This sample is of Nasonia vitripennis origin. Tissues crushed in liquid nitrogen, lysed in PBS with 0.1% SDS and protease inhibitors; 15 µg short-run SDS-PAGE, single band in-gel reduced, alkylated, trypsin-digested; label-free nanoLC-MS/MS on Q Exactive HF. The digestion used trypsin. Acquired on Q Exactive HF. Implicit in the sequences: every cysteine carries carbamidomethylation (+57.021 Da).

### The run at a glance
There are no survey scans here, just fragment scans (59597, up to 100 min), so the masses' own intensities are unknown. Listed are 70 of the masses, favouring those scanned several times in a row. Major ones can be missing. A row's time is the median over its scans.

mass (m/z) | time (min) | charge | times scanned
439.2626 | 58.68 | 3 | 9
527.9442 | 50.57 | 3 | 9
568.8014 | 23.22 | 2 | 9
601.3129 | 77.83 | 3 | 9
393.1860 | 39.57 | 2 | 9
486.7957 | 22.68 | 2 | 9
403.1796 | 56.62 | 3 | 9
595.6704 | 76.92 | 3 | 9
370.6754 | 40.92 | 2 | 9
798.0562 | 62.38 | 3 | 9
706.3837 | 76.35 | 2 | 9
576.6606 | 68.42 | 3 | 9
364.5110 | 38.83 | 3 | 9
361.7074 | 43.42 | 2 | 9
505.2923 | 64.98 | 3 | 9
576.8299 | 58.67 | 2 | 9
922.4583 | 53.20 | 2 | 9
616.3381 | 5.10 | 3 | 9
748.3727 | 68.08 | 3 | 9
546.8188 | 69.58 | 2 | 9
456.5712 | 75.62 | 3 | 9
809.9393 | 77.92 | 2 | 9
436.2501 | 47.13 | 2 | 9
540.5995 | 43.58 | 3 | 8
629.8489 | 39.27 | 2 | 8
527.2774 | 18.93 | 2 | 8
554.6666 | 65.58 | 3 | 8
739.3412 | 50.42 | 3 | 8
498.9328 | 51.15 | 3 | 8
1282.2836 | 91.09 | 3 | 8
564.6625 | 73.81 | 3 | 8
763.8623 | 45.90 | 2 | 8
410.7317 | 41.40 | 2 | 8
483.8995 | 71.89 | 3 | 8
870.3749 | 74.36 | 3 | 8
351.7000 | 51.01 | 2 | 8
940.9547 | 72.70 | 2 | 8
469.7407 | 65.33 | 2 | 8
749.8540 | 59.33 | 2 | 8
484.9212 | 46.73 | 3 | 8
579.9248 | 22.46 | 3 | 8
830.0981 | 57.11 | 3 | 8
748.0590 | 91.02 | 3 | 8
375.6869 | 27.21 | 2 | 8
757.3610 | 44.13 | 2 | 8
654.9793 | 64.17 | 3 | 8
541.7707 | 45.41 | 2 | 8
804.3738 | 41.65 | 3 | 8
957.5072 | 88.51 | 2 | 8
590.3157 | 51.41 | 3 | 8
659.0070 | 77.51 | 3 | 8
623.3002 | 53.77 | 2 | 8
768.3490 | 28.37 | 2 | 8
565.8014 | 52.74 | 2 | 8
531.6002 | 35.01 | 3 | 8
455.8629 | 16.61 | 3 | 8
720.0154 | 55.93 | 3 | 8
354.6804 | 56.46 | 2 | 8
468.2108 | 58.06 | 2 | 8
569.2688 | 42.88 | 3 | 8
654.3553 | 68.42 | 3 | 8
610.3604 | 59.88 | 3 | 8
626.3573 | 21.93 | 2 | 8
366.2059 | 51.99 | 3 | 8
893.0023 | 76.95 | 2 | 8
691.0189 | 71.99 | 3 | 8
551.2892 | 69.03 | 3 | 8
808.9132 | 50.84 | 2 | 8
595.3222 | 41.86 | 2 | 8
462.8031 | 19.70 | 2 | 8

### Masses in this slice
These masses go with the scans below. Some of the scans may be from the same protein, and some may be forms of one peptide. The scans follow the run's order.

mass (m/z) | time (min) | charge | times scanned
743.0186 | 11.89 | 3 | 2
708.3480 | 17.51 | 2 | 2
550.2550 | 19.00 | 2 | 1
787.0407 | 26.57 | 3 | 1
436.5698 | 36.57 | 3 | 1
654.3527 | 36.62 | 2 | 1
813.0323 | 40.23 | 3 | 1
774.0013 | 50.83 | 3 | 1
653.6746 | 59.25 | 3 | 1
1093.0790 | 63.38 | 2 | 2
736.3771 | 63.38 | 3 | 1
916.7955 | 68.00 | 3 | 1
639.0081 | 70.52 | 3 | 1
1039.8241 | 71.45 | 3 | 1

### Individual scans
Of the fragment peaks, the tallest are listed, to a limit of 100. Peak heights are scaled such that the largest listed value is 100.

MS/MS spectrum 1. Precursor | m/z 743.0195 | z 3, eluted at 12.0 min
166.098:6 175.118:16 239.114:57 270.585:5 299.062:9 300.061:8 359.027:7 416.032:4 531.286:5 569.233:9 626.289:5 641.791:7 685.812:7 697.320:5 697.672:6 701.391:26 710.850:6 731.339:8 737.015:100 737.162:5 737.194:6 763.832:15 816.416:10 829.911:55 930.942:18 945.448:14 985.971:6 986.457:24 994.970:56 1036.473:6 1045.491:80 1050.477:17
Explained peaks: 175.118 is y1 +R, 531.286 is y4 +LNE, 701.391 is y6 +VA, 816.416 is y7 +D, 945.448 is y8 +E, 829.911 is y14++, 930.942 is y16++ +SD, 994.970 is y17++ +Q, 1045.491 is y18++ +T, 239.114 is b2 +HT, 569.233 is b5 +QSD, 641.791 is b11++, 763.832 is b13++ +ED, 985.971 is y17-H2O++, 986.457 is y17-NH3++, 697.320 is b12-H2O++, 737.015 is p-H2O+++
Possible sequences:
1. HTQSDNRNNSKEDVALNER (99%)

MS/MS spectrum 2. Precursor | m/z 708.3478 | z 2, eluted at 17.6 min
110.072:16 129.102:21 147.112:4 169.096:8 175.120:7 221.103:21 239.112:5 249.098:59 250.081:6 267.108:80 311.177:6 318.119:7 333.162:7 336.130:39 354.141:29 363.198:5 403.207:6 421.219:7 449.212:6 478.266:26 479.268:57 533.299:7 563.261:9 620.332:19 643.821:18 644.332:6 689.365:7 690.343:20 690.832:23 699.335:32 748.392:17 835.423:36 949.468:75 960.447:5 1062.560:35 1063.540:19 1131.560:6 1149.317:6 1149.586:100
Explained peaks: 175.120 is y1 +R, 363.198 is y3 +TS, 533.299 is y5 +GL, 620.332 is y6 +S, 748.392 is y7 +Q, 835.423 is y8 +S, 949.468 is y9 +N, 1062.560 is y10 +I, 1149.586 is y11 +S, 643.821 is y12++ +H, 267.108 is b2 +EH, 354.141 is b3 +S, 1131.560 is y11-H2O, 249.098 is b2-H2O, 336.130 is b3-H2O, 449.212 is b4-H2O, 563.261 is b5-H2O, 239.112 is a2, 699.335 is p-H2O++, 110.072 is imm H
Possible sequences:
1. EHSINSQSGLTSR (99%)

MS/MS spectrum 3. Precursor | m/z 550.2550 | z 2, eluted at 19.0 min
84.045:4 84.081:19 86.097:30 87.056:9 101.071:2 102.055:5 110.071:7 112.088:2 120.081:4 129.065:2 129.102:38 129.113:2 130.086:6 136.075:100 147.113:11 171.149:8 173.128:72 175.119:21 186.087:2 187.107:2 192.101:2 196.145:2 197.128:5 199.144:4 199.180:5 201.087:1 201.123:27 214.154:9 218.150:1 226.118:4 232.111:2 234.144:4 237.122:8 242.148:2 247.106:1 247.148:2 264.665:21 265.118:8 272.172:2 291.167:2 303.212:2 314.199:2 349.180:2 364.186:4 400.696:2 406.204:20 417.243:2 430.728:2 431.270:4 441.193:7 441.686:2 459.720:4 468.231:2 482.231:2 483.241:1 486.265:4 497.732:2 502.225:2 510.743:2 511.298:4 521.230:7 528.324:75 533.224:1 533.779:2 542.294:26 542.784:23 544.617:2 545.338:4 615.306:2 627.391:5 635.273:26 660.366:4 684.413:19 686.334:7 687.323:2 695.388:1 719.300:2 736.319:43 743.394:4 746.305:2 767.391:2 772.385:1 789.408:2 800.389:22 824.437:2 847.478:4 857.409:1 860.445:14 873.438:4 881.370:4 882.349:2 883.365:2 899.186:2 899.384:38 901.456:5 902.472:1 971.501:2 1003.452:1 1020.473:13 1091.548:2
Explained peaks: 175.119 is y1 +R, 349.180 is y3 +SS, 406.204 is y4 +G, 521.230 is y5 +D, 635.273 is y6 +N, 736.319 is y7 +T, 899.384 is y8 +Y, 201.123 is b2 +SL, 364.186 is b3 +Y, 719.300 is y7-NH3, 881.370 is y8-H2O, 882.349 is y8-NH3, 441.193 is y8-H2O++, 441.686 is y8-NH3++, 497.732 is y9-H2O++, 173.128 is a2, 237.122 is int. YT-CO, 247.106 is int. YT-H2O, 265.118 is int. YT, 86.097 is imm L/I, 87.056 is imm N, 112.088 is imm R-NH3, 129.113 is imm R, 136.075 is imm Y
Possible sequences:
1. SLYTNDGSSR (99%)
Looks chimeric with: LTRDEANYGVPQKR (3+, m/z 549.62): 303.212 is y2, 431.270 is y3, 486.265 is b4, 528.324 is y4, 615.306 is b5, 627.391 is y5, 684.413 is y6, 800.389 is b7, 847.478 is y7, 1020.473 is b9

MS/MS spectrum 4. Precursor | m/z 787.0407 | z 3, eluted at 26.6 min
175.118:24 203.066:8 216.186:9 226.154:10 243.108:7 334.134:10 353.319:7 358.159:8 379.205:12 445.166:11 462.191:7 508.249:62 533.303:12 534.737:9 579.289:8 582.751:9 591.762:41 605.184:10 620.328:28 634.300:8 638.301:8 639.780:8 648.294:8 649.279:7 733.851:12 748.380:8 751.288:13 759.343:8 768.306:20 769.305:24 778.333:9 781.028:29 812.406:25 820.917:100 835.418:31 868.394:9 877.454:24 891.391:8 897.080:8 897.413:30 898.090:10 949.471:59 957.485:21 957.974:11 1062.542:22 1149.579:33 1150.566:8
Explained peaks: 175.118 is y1 +R, 533.303 is y5, 620.328 is y6 +S, 835.418 is y8 +SQ, 949.471 is y9 +N, 1062.542 is y10 +I, 1149.579 is y11 +S, 820.917 is y15++, 877.454 is y16++ +I, 957.485 is y17++ +C, 203.066 is b2 +SD, 445.166 is b4 +NQ, 812.406 is y15-NH3++, 639.780 is b11-H2O++, 781.028 is p-NH3+++, 226.154 is int. PK, 243.108 is int. NQ, 579.289 is int. PKEHS
Possible sequences:
1. SDNQCIPKEHSINSQSGLTSR selected as M+1 (95%)

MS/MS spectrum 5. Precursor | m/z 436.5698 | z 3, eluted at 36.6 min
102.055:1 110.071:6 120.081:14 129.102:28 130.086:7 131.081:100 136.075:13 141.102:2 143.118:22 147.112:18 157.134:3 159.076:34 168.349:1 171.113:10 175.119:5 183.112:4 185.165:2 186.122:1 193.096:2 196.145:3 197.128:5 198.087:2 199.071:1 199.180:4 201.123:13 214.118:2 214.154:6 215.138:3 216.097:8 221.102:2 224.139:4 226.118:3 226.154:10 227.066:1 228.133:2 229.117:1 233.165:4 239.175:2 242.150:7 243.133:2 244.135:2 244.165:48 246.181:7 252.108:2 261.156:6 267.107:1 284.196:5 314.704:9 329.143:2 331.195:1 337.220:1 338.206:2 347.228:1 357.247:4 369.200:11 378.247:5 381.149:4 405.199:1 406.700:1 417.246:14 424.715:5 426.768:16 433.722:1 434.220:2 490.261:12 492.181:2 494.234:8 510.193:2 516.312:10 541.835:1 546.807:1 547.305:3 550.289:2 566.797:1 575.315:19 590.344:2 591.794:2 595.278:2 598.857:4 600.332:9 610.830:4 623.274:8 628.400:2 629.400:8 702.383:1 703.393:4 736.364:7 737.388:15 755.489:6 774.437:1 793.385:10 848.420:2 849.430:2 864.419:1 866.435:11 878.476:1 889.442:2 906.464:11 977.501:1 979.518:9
Explained peaks: 147.112 is y1 +K, 244.165 is y2 +P, 357.247 is y3 +L, 600.332 is y5 +NE, 737.388 is y6 +H, 369.200 is y6++, 866.435 is y7 +E, 433.722 is y7++, 979.518 is y8 +L, 490.261 is y8++, 546.807 is y9++ +L, 575.315 is y10++ +G, 610.830 is y11++ +A, 159.076 is b2 +SA, 216.097 is b3 +G, 129.102 is y1-H2O, 130.086 is y1-NH3, 226.154 is y2-H2O, 848.420 is y7-H2O, 424.715 is y7-H2O++, 566.797 is y10-NH3++, 198.087 is b3-H2O, 131.081 is a2, 143.118 is int. GL-CO, 171.113 is int. GL, 215.138 is int. LE-CO, 242.150 is int. AGL, 243.133 is int. LE, 252.108 is int. HN, 267.107 is int. EH, 284.196 is int. GLL, 381.149 is int. EHN, 494.234 is int. LEHN, 510.193 is int. EHNE, 102.055 is imm E, 110.071 is imm H
Possible sequences:
1. SAGLLEHNELPK (99%)

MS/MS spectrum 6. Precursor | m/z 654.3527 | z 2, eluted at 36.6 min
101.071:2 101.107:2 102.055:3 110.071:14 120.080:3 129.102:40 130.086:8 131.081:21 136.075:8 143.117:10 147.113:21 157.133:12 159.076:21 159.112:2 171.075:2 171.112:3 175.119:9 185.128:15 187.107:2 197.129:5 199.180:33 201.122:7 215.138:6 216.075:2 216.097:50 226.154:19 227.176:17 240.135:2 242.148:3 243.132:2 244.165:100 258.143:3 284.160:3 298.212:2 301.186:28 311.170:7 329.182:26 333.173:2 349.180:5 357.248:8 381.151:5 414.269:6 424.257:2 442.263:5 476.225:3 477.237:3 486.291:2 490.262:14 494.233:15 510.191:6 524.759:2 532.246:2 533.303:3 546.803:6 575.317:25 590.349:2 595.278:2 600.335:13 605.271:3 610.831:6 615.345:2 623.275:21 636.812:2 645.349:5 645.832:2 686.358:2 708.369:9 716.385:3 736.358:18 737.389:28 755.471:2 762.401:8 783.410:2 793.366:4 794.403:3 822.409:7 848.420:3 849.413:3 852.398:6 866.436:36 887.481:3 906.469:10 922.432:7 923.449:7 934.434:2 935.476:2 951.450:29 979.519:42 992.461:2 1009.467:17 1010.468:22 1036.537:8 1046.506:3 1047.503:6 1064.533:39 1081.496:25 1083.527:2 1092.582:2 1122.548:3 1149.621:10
The same neutral mass as scan 5, in a different charge state and at about the same time. The peaks in common include that scan's y5, y6, y7, y8, y8++, y9++, y10++ and y11++.
Explained peaks: 147.113 is y1 +K, 244.165 is y2 +P, 357.248 is y3 +L, 486.291 is y4 +E, 600.335 is y5 +N, 737.389 is y6 +H, 866.436 is y7 +E, 979.519 is y8 +L, 490.262 is y8++, 546.803 is y9++ +L, 1149.621 is y10 +G, 575.317 is y10++, 610.831 is y11++ +A, 159.076 is b2 +SA, 216.097 is b3 +G, 329.182 is b4 +L, 442.263 is b5 +L, 708.369 is b7 +EH, 822.409 is b8 +N, 951.450 is b9 +E, 476.225 is b9++, 1064.533 is b10 +L, 129.102 is y1-H2O, 130.086 is y1-NH3, 226.154 is y2-H2O, 848.420 is y7-H2O, 849.413 is y7-NH3, 311.170 is b4-H2O, 424.257 is b5-H2O, 934.434 is b9-NH3, 1047.503 is b10-NH3, 131.081 is a2, 301.186 is a4, 414.269 is a5, 1036.537 is a10, 645.349 is p-H2O++, 645.832 is p-NH3++, 143.117 is int. GL-CO, 171.112 is int. GL, 199.180 is int. LL-CO, 215.138 is int. LE-CO, 227.176 is int. LL, 242.148 is int. AGL, 243.132 is int. LE, 381.151 is int. EHN, 494.233 is int. LEHN, 510.191 is int. EHNE, 101.107 is imm K, 102.055 is imm E, 110.071 is imm H
Possible sequences:
1. SAGLLEHNELPK (99%)
Looks chimeric with: ALLSCTQSTAVR (2+, m/z 653.84): 175.119 is y1, 185.128 is b2, 298.212 is b3, 533.303 is y5, 922.432 is y8, 1009.467 is y9, 1122.548 is y10

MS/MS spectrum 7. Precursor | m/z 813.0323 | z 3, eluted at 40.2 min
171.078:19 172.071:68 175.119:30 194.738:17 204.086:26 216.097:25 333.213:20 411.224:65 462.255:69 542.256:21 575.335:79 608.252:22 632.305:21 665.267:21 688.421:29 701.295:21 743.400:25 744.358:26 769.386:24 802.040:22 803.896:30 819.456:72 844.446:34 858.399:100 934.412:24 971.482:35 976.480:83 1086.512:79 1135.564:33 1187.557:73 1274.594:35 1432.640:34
Explained peaks: 411.224 is y3 +YTK, 542.256 is y4 +M, 744.358 is y6 +TT, 858.399 is y7 +N, 971.482 is y8 +I, 1086.512 is y9 +D, 1187.557 is y10 +T, 1274.594 is y11 +S, 1432.640 is y13 +GT, 172.071 is b2 +NG, 216.097 is int. NT
Possible sequences:
1. NGSSSANTNTAGTSTDINTTMYTK (90%)

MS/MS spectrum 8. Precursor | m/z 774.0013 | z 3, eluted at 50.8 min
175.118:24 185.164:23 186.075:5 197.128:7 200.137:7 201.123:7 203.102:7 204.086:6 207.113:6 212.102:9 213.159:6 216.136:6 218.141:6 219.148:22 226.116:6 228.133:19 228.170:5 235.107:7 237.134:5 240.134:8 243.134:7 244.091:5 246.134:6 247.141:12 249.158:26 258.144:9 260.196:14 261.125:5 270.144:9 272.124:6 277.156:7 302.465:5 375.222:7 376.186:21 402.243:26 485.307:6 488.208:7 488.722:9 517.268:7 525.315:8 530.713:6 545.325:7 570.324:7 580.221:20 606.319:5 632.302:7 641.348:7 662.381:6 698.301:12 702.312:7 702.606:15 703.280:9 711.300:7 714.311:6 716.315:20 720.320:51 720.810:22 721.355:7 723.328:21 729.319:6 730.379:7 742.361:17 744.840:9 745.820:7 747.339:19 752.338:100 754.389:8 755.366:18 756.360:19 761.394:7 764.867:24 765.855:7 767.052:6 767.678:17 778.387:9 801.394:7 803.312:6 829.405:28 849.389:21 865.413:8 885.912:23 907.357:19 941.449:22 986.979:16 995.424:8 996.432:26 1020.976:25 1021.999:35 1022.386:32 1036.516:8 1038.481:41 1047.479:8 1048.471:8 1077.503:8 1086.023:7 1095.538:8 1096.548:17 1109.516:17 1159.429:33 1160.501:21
Explained peaks: 175.118 is y1 +R, 402.243 is y3 +LN, 517.268 is y4 +D, 632.302 is y5 +D, 747.339 is y6 +D, 907.357 is y7 +C, 1022.386 is y8 +D, 1159.429 is y9 +H, 580.221 is y9++, 488.208 is b4, 716.315 is b6 +EV, 829.405 is b7 +I, 488.722 is b8++ +M[Oxidation], 1047.479 is b9 +A, 729.319 is y6-H2O, 698.301 is b6-H2O, 752.338 is p-CH4SO+++, 767.678 is p-H2O+++
Possible sequences:
1. RSEDEVIM[Oxidation]ALHDCDDDLNR selected as M+1 (99%)

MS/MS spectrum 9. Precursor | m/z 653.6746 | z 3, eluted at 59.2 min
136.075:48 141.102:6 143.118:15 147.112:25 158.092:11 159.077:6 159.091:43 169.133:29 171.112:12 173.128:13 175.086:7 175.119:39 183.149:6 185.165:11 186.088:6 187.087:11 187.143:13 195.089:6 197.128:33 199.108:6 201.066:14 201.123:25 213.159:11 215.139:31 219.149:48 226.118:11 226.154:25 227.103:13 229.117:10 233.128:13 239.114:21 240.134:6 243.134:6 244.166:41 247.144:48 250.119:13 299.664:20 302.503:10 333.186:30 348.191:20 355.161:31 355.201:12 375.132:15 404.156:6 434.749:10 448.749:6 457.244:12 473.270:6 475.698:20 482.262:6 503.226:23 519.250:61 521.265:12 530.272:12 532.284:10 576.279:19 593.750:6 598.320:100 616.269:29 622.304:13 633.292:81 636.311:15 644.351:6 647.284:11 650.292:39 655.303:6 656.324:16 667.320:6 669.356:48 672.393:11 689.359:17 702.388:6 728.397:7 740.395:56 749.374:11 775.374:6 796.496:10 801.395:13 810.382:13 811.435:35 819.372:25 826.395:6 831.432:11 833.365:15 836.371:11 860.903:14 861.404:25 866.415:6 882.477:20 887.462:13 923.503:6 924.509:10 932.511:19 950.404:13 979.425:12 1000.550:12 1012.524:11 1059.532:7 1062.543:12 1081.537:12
Explained peaks: 147.112 is y1 +K, 244.166 is y2 +P, 598.320 is y5 +PEQ, 299.664 is y5++, 669.356 is y6 +A, 740.395 is y7 +A, 811.435 is y8 +A, 882.477 is y9 +A, 247.144 is b2 +VF, 348.191 is b3 +T, 532.284 is b5 +PS, 226.154 is y2-H2O, 355.201 is y3-NH3, 749.374 is y15-NH3++, 728.397 is b7-H2O, 1059.532 is b10-H2O, 219.149 is a2, 240.134 is int. AAP, 355.161 is int. PEQ
Possible sequences:
1. VFTPSTLTTEAAAAPEQPK (99%)

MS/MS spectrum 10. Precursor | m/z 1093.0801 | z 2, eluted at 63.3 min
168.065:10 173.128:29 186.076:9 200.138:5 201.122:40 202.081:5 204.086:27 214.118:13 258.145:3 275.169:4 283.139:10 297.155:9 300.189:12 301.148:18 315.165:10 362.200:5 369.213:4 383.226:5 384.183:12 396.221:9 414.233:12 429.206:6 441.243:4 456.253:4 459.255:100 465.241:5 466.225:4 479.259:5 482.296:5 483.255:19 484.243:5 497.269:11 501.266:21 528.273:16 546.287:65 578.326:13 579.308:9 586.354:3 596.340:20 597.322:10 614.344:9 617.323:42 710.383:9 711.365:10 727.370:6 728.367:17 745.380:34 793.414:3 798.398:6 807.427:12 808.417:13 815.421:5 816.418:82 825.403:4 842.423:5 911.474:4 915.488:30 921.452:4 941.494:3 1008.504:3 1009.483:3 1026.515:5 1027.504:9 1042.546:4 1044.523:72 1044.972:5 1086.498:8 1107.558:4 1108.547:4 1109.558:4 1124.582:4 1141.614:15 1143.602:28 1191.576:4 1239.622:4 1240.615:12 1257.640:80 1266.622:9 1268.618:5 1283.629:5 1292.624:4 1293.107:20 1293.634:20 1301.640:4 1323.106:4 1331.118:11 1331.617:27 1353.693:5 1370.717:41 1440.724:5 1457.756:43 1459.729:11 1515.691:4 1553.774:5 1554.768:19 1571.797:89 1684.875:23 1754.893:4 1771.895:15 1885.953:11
Explained peaks: 275.169 is y2 +QK, 362.200 is y3 +S, 459.255 is y4 +P, 546.287 is y5 +S, 617.323 is y6 +A, 745.380 is y7 +Q, 816.418 is y8 +A, 915.488 is y9 +V, 1044.523 is y10 +E, 1143.602 is y11 +V, 1257.640 is y12 +N, 1370.717 is y13 +L, 1457.756 is y14 +S, 1571.797 is y15 +N, 1684.875 is y16 +I, 1771.895 is y17 +S, 1885.953 is y18 +N, 201.122 is b2 +TV, 300.189 is b3 +V, 414.233 is b4 +N, 501.266 is b5 +S, 614.344 is b6 +I, 815.421 is b8 +NS, 1042.546 is b10 +LN, 1141.614 is b11 +V, 258.145 is y2-NH3, 441.243 is y4-H2O, 528.273 is y5-H2O, 727.370 is y7-H2O, 1026.515 is y10-H2O, 1027.504 is y10-NH3, 1239.622 is y12-H2O, 1240.615 is y12-NH3, 1353.693 is y13-NH3, 1440.724 is y14-NH3, 1553.774 is y15-H2O, 1554.768 is y15-NH3, 1754.893 is y17-NH3, 396.221 is b4-H2O, 483.255 is b5-H2O, 484.243 is b5-NH3, 596.340 is b6-H2O, 597.322 is b6-NH3, 710.383 is b7-H2O, 711.365 is b7-NH3, 798.398 is b8-NH3, 911.474 is b9-NH3, 1124.582 is b11-NH3, 173.128 is a2, 586.354 is a6, 202.081 is int. NS, 214.118 is int. VN, 283.139 is int. VNS-H2O, 297.155 is int. NSI-H2O, 301.148 is int. VNS, 315.165 is int. NSI, 384.183 is int. QASP, 429.206 is int. NSIN
Possible sequences:
1. TVVNSINSLNVEVAQASPSQK (99%)

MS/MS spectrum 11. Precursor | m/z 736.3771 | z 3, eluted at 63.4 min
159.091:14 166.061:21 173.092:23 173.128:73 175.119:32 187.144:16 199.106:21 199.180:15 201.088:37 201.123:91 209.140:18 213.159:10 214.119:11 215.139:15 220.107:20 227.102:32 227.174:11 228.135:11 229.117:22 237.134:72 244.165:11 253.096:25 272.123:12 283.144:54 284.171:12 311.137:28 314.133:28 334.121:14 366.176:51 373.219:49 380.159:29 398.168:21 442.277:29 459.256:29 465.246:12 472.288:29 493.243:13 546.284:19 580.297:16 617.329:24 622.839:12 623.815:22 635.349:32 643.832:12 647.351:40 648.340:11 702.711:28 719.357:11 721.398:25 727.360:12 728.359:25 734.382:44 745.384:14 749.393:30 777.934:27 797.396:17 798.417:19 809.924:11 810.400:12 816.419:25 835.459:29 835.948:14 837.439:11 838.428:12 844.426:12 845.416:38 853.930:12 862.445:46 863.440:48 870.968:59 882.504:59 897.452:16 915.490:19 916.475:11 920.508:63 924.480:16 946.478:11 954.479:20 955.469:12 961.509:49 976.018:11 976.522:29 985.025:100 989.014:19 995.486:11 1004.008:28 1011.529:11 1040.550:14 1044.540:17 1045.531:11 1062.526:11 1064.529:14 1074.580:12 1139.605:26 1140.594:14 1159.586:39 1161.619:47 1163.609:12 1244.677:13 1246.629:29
Explained peaks: nothing assigned
Possible sequences: not identified

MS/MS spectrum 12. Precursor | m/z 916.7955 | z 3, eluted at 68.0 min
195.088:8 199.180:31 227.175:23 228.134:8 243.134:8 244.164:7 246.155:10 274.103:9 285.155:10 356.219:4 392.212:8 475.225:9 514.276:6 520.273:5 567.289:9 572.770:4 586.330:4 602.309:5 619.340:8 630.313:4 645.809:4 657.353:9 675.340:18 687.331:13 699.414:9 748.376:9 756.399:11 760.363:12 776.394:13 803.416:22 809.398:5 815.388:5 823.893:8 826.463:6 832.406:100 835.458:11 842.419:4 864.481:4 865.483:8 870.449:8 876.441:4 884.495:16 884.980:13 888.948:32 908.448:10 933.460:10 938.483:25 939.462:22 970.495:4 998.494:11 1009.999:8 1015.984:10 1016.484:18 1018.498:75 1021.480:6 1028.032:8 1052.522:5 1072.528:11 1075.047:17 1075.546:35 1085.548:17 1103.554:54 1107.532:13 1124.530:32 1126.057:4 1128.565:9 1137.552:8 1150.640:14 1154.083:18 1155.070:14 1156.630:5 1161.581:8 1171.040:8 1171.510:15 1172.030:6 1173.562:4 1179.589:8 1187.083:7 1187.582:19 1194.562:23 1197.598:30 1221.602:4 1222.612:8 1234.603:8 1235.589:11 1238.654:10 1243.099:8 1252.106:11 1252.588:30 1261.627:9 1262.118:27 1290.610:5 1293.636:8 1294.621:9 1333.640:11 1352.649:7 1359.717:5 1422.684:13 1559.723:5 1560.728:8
Explained peaks: 246.155 is y2 +AR, 475.225 is y4 +ND, 675.340 is y6 +SI, 776.394 is y7 +T, 1124.530 is y10 +GQY, 1252.588 is y11 +Q, 1422.684 is y13 +AV, 274.103 is b3 +SDA, 630.313 is b7, 815.388 is b9 +QG, 1333.640 is y12-H2O, 602.309 is a7
Possible sequences:
1. SDALSGVQGVQGVQAVQGQYTSINDAR (90%)

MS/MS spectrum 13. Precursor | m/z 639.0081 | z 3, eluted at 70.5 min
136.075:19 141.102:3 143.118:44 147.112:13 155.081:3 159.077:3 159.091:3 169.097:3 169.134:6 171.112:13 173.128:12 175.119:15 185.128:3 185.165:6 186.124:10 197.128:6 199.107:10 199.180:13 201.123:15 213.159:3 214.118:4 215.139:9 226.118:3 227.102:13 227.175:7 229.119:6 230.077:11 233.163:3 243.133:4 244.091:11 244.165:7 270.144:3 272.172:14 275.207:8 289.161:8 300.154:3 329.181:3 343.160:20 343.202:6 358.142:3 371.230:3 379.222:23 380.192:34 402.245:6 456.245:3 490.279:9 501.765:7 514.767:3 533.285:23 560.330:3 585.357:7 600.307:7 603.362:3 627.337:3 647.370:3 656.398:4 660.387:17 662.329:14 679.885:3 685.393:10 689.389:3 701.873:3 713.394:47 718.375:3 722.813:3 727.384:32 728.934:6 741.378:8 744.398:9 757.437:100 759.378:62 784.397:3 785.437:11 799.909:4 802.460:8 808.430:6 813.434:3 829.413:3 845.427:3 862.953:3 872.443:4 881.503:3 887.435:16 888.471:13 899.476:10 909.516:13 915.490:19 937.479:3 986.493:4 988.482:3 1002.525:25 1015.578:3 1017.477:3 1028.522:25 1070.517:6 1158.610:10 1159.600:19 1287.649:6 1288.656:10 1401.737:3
Explained peaks: 147.112 is y1 +K, 275.207 is y2 +K, 689.389 is y5 +WEV, 915.490 is y7 +PE, 1002.525 is y8 +S, 501.765 is y8++, 1158.610 is y10 +GV, 1287.649 is y11 +E, 171.112 is b2 +AV, 862.953 is y15-H2O++, 143.118 is a2, 159.091 is imm W, 1288.656 is y11 iso1
Possible sequences:
1. AVNDLLEGVSPEWEVKK selected as M+2 (70%)
2. AVN[Deamidated]DLLEGVSPEWEVKK selected as M+1 (15%)

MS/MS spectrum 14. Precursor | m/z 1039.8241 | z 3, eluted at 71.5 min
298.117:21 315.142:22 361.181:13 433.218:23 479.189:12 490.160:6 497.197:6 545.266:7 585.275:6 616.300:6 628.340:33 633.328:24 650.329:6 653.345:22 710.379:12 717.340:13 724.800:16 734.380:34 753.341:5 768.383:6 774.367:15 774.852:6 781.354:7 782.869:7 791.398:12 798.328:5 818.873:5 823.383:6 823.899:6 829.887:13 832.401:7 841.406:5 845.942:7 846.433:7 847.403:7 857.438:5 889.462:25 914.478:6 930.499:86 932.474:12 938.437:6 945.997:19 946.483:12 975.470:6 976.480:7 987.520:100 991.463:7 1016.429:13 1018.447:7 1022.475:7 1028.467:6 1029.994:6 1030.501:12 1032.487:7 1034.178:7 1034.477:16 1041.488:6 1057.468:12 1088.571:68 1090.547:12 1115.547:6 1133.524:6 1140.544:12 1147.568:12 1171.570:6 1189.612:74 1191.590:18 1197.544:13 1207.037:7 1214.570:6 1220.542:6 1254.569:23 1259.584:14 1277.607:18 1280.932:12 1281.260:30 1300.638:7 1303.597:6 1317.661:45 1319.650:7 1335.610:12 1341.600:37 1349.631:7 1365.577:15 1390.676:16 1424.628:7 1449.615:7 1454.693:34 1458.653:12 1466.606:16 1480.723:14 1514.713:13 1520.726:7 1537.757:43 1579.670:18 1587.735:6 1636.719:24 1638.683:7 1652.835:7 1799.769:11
Explained peaks: 433.218 is y4, 633.328 is y6 +SL, 734.380 is y7 +T, 930.499 is y9 +PV, 987.520 is y10 +G, 1088.571 is y11 +T, 1189.612 is y12 +T, 1317.661 is y13 +Q, 1480.723 is y14 +Y, 1537.757 is y15 +G, 497.197 is b4, 1016.429 is b9, 1365.577 is b12 +YDA, 1466.606 is b13 +T, 1579.670 is b14 +L, 1636.719 is b15 +G, 818.873 is b15++, 1799.769 is b16 +Y, 616.300 is y6-NH3, 717.340 is y7-NH3, 1300.638 is y13-NH3, 650.329 is y13-H2O++, 1520.726 is y15-NH3, 479.189 is b4-H2O, 724.800 is b13-H2O++, 781.354 is b14-H2O++
Possible sequences:
1. MPHMPTTGYYDATLGYQTTGPVTSLGNSR selected as M+1 (99%)

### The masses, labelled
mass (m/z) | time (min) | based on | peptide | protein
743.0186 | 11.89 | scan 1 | HTQSDNRNNSKEDVALNER | Protein lingerer (A0A7M7TD13)
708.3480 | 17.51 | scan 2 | EHSINSQSGLTSR | Protein lingerer (A0A7M7TD13)
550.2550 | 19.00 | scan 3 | SLYTNDGSSR | Protein lingerer (A0A7M7TD13)
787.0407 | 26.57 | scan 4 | SDNQCIPKEHSINSQSGLTSR selected as M+1 | Protein lingerer (A0A7M7TD13)
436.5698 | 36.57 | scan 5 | SAGLLEHNELPK | Protein lingerer (A0A7M7TD13)
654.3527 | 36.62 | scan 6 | SAGLLEHNELPK | Protein lingerer (A0A7M7TD13)
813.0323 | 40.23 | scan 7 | NGSSSANTNTAGTSTDINTTMYTK | Protein lingerer (A0A7M7TD13)
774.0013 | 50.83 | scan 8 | RSEDEVIM[Oxidation]ALHDCDDDLNR selected as M+1 | Protein lingerer (A0A7M7TD13)
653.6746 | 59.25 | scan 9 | VFTPSTLTTEAAAAPEQPK | Protein lingerer (A0A7M7TD13)
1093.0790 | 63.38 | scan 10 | TVVNSINSLNVEVAQASPSQK | Protein lingerer (A0A7M7TD13)
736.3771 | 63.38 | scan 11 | no label | -
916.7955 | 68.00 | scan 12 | SDALSGVQGVQGVQAVQGQYTSINDAR | Protein lingerer (A0A7M7TD13)
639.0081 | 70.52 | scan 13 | AVNDLLEGVSPEWEVKK selected as M+2 (uncertain) | Protein lingerer (A0A7M7TD13)
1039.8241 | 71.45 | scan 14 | MPHMPTTGYYDATLGYQTTGPVTSLGNSR selected as M+1 | Protein lingerer (A0A7M7TD13)

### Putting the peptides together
- Scans 1, 2, 3, 4, 5, 6, 7, 8, 9, 10, 12, 13 and 14: 12 peptides of Protein lingerer (100118888, A0A7M7TD13). These scans cover residues 47-65, 75-110, 141-150, 277-295, 307-318, 475-495, 505-525, 848-903 and 1020-1043 of its 1133 residues.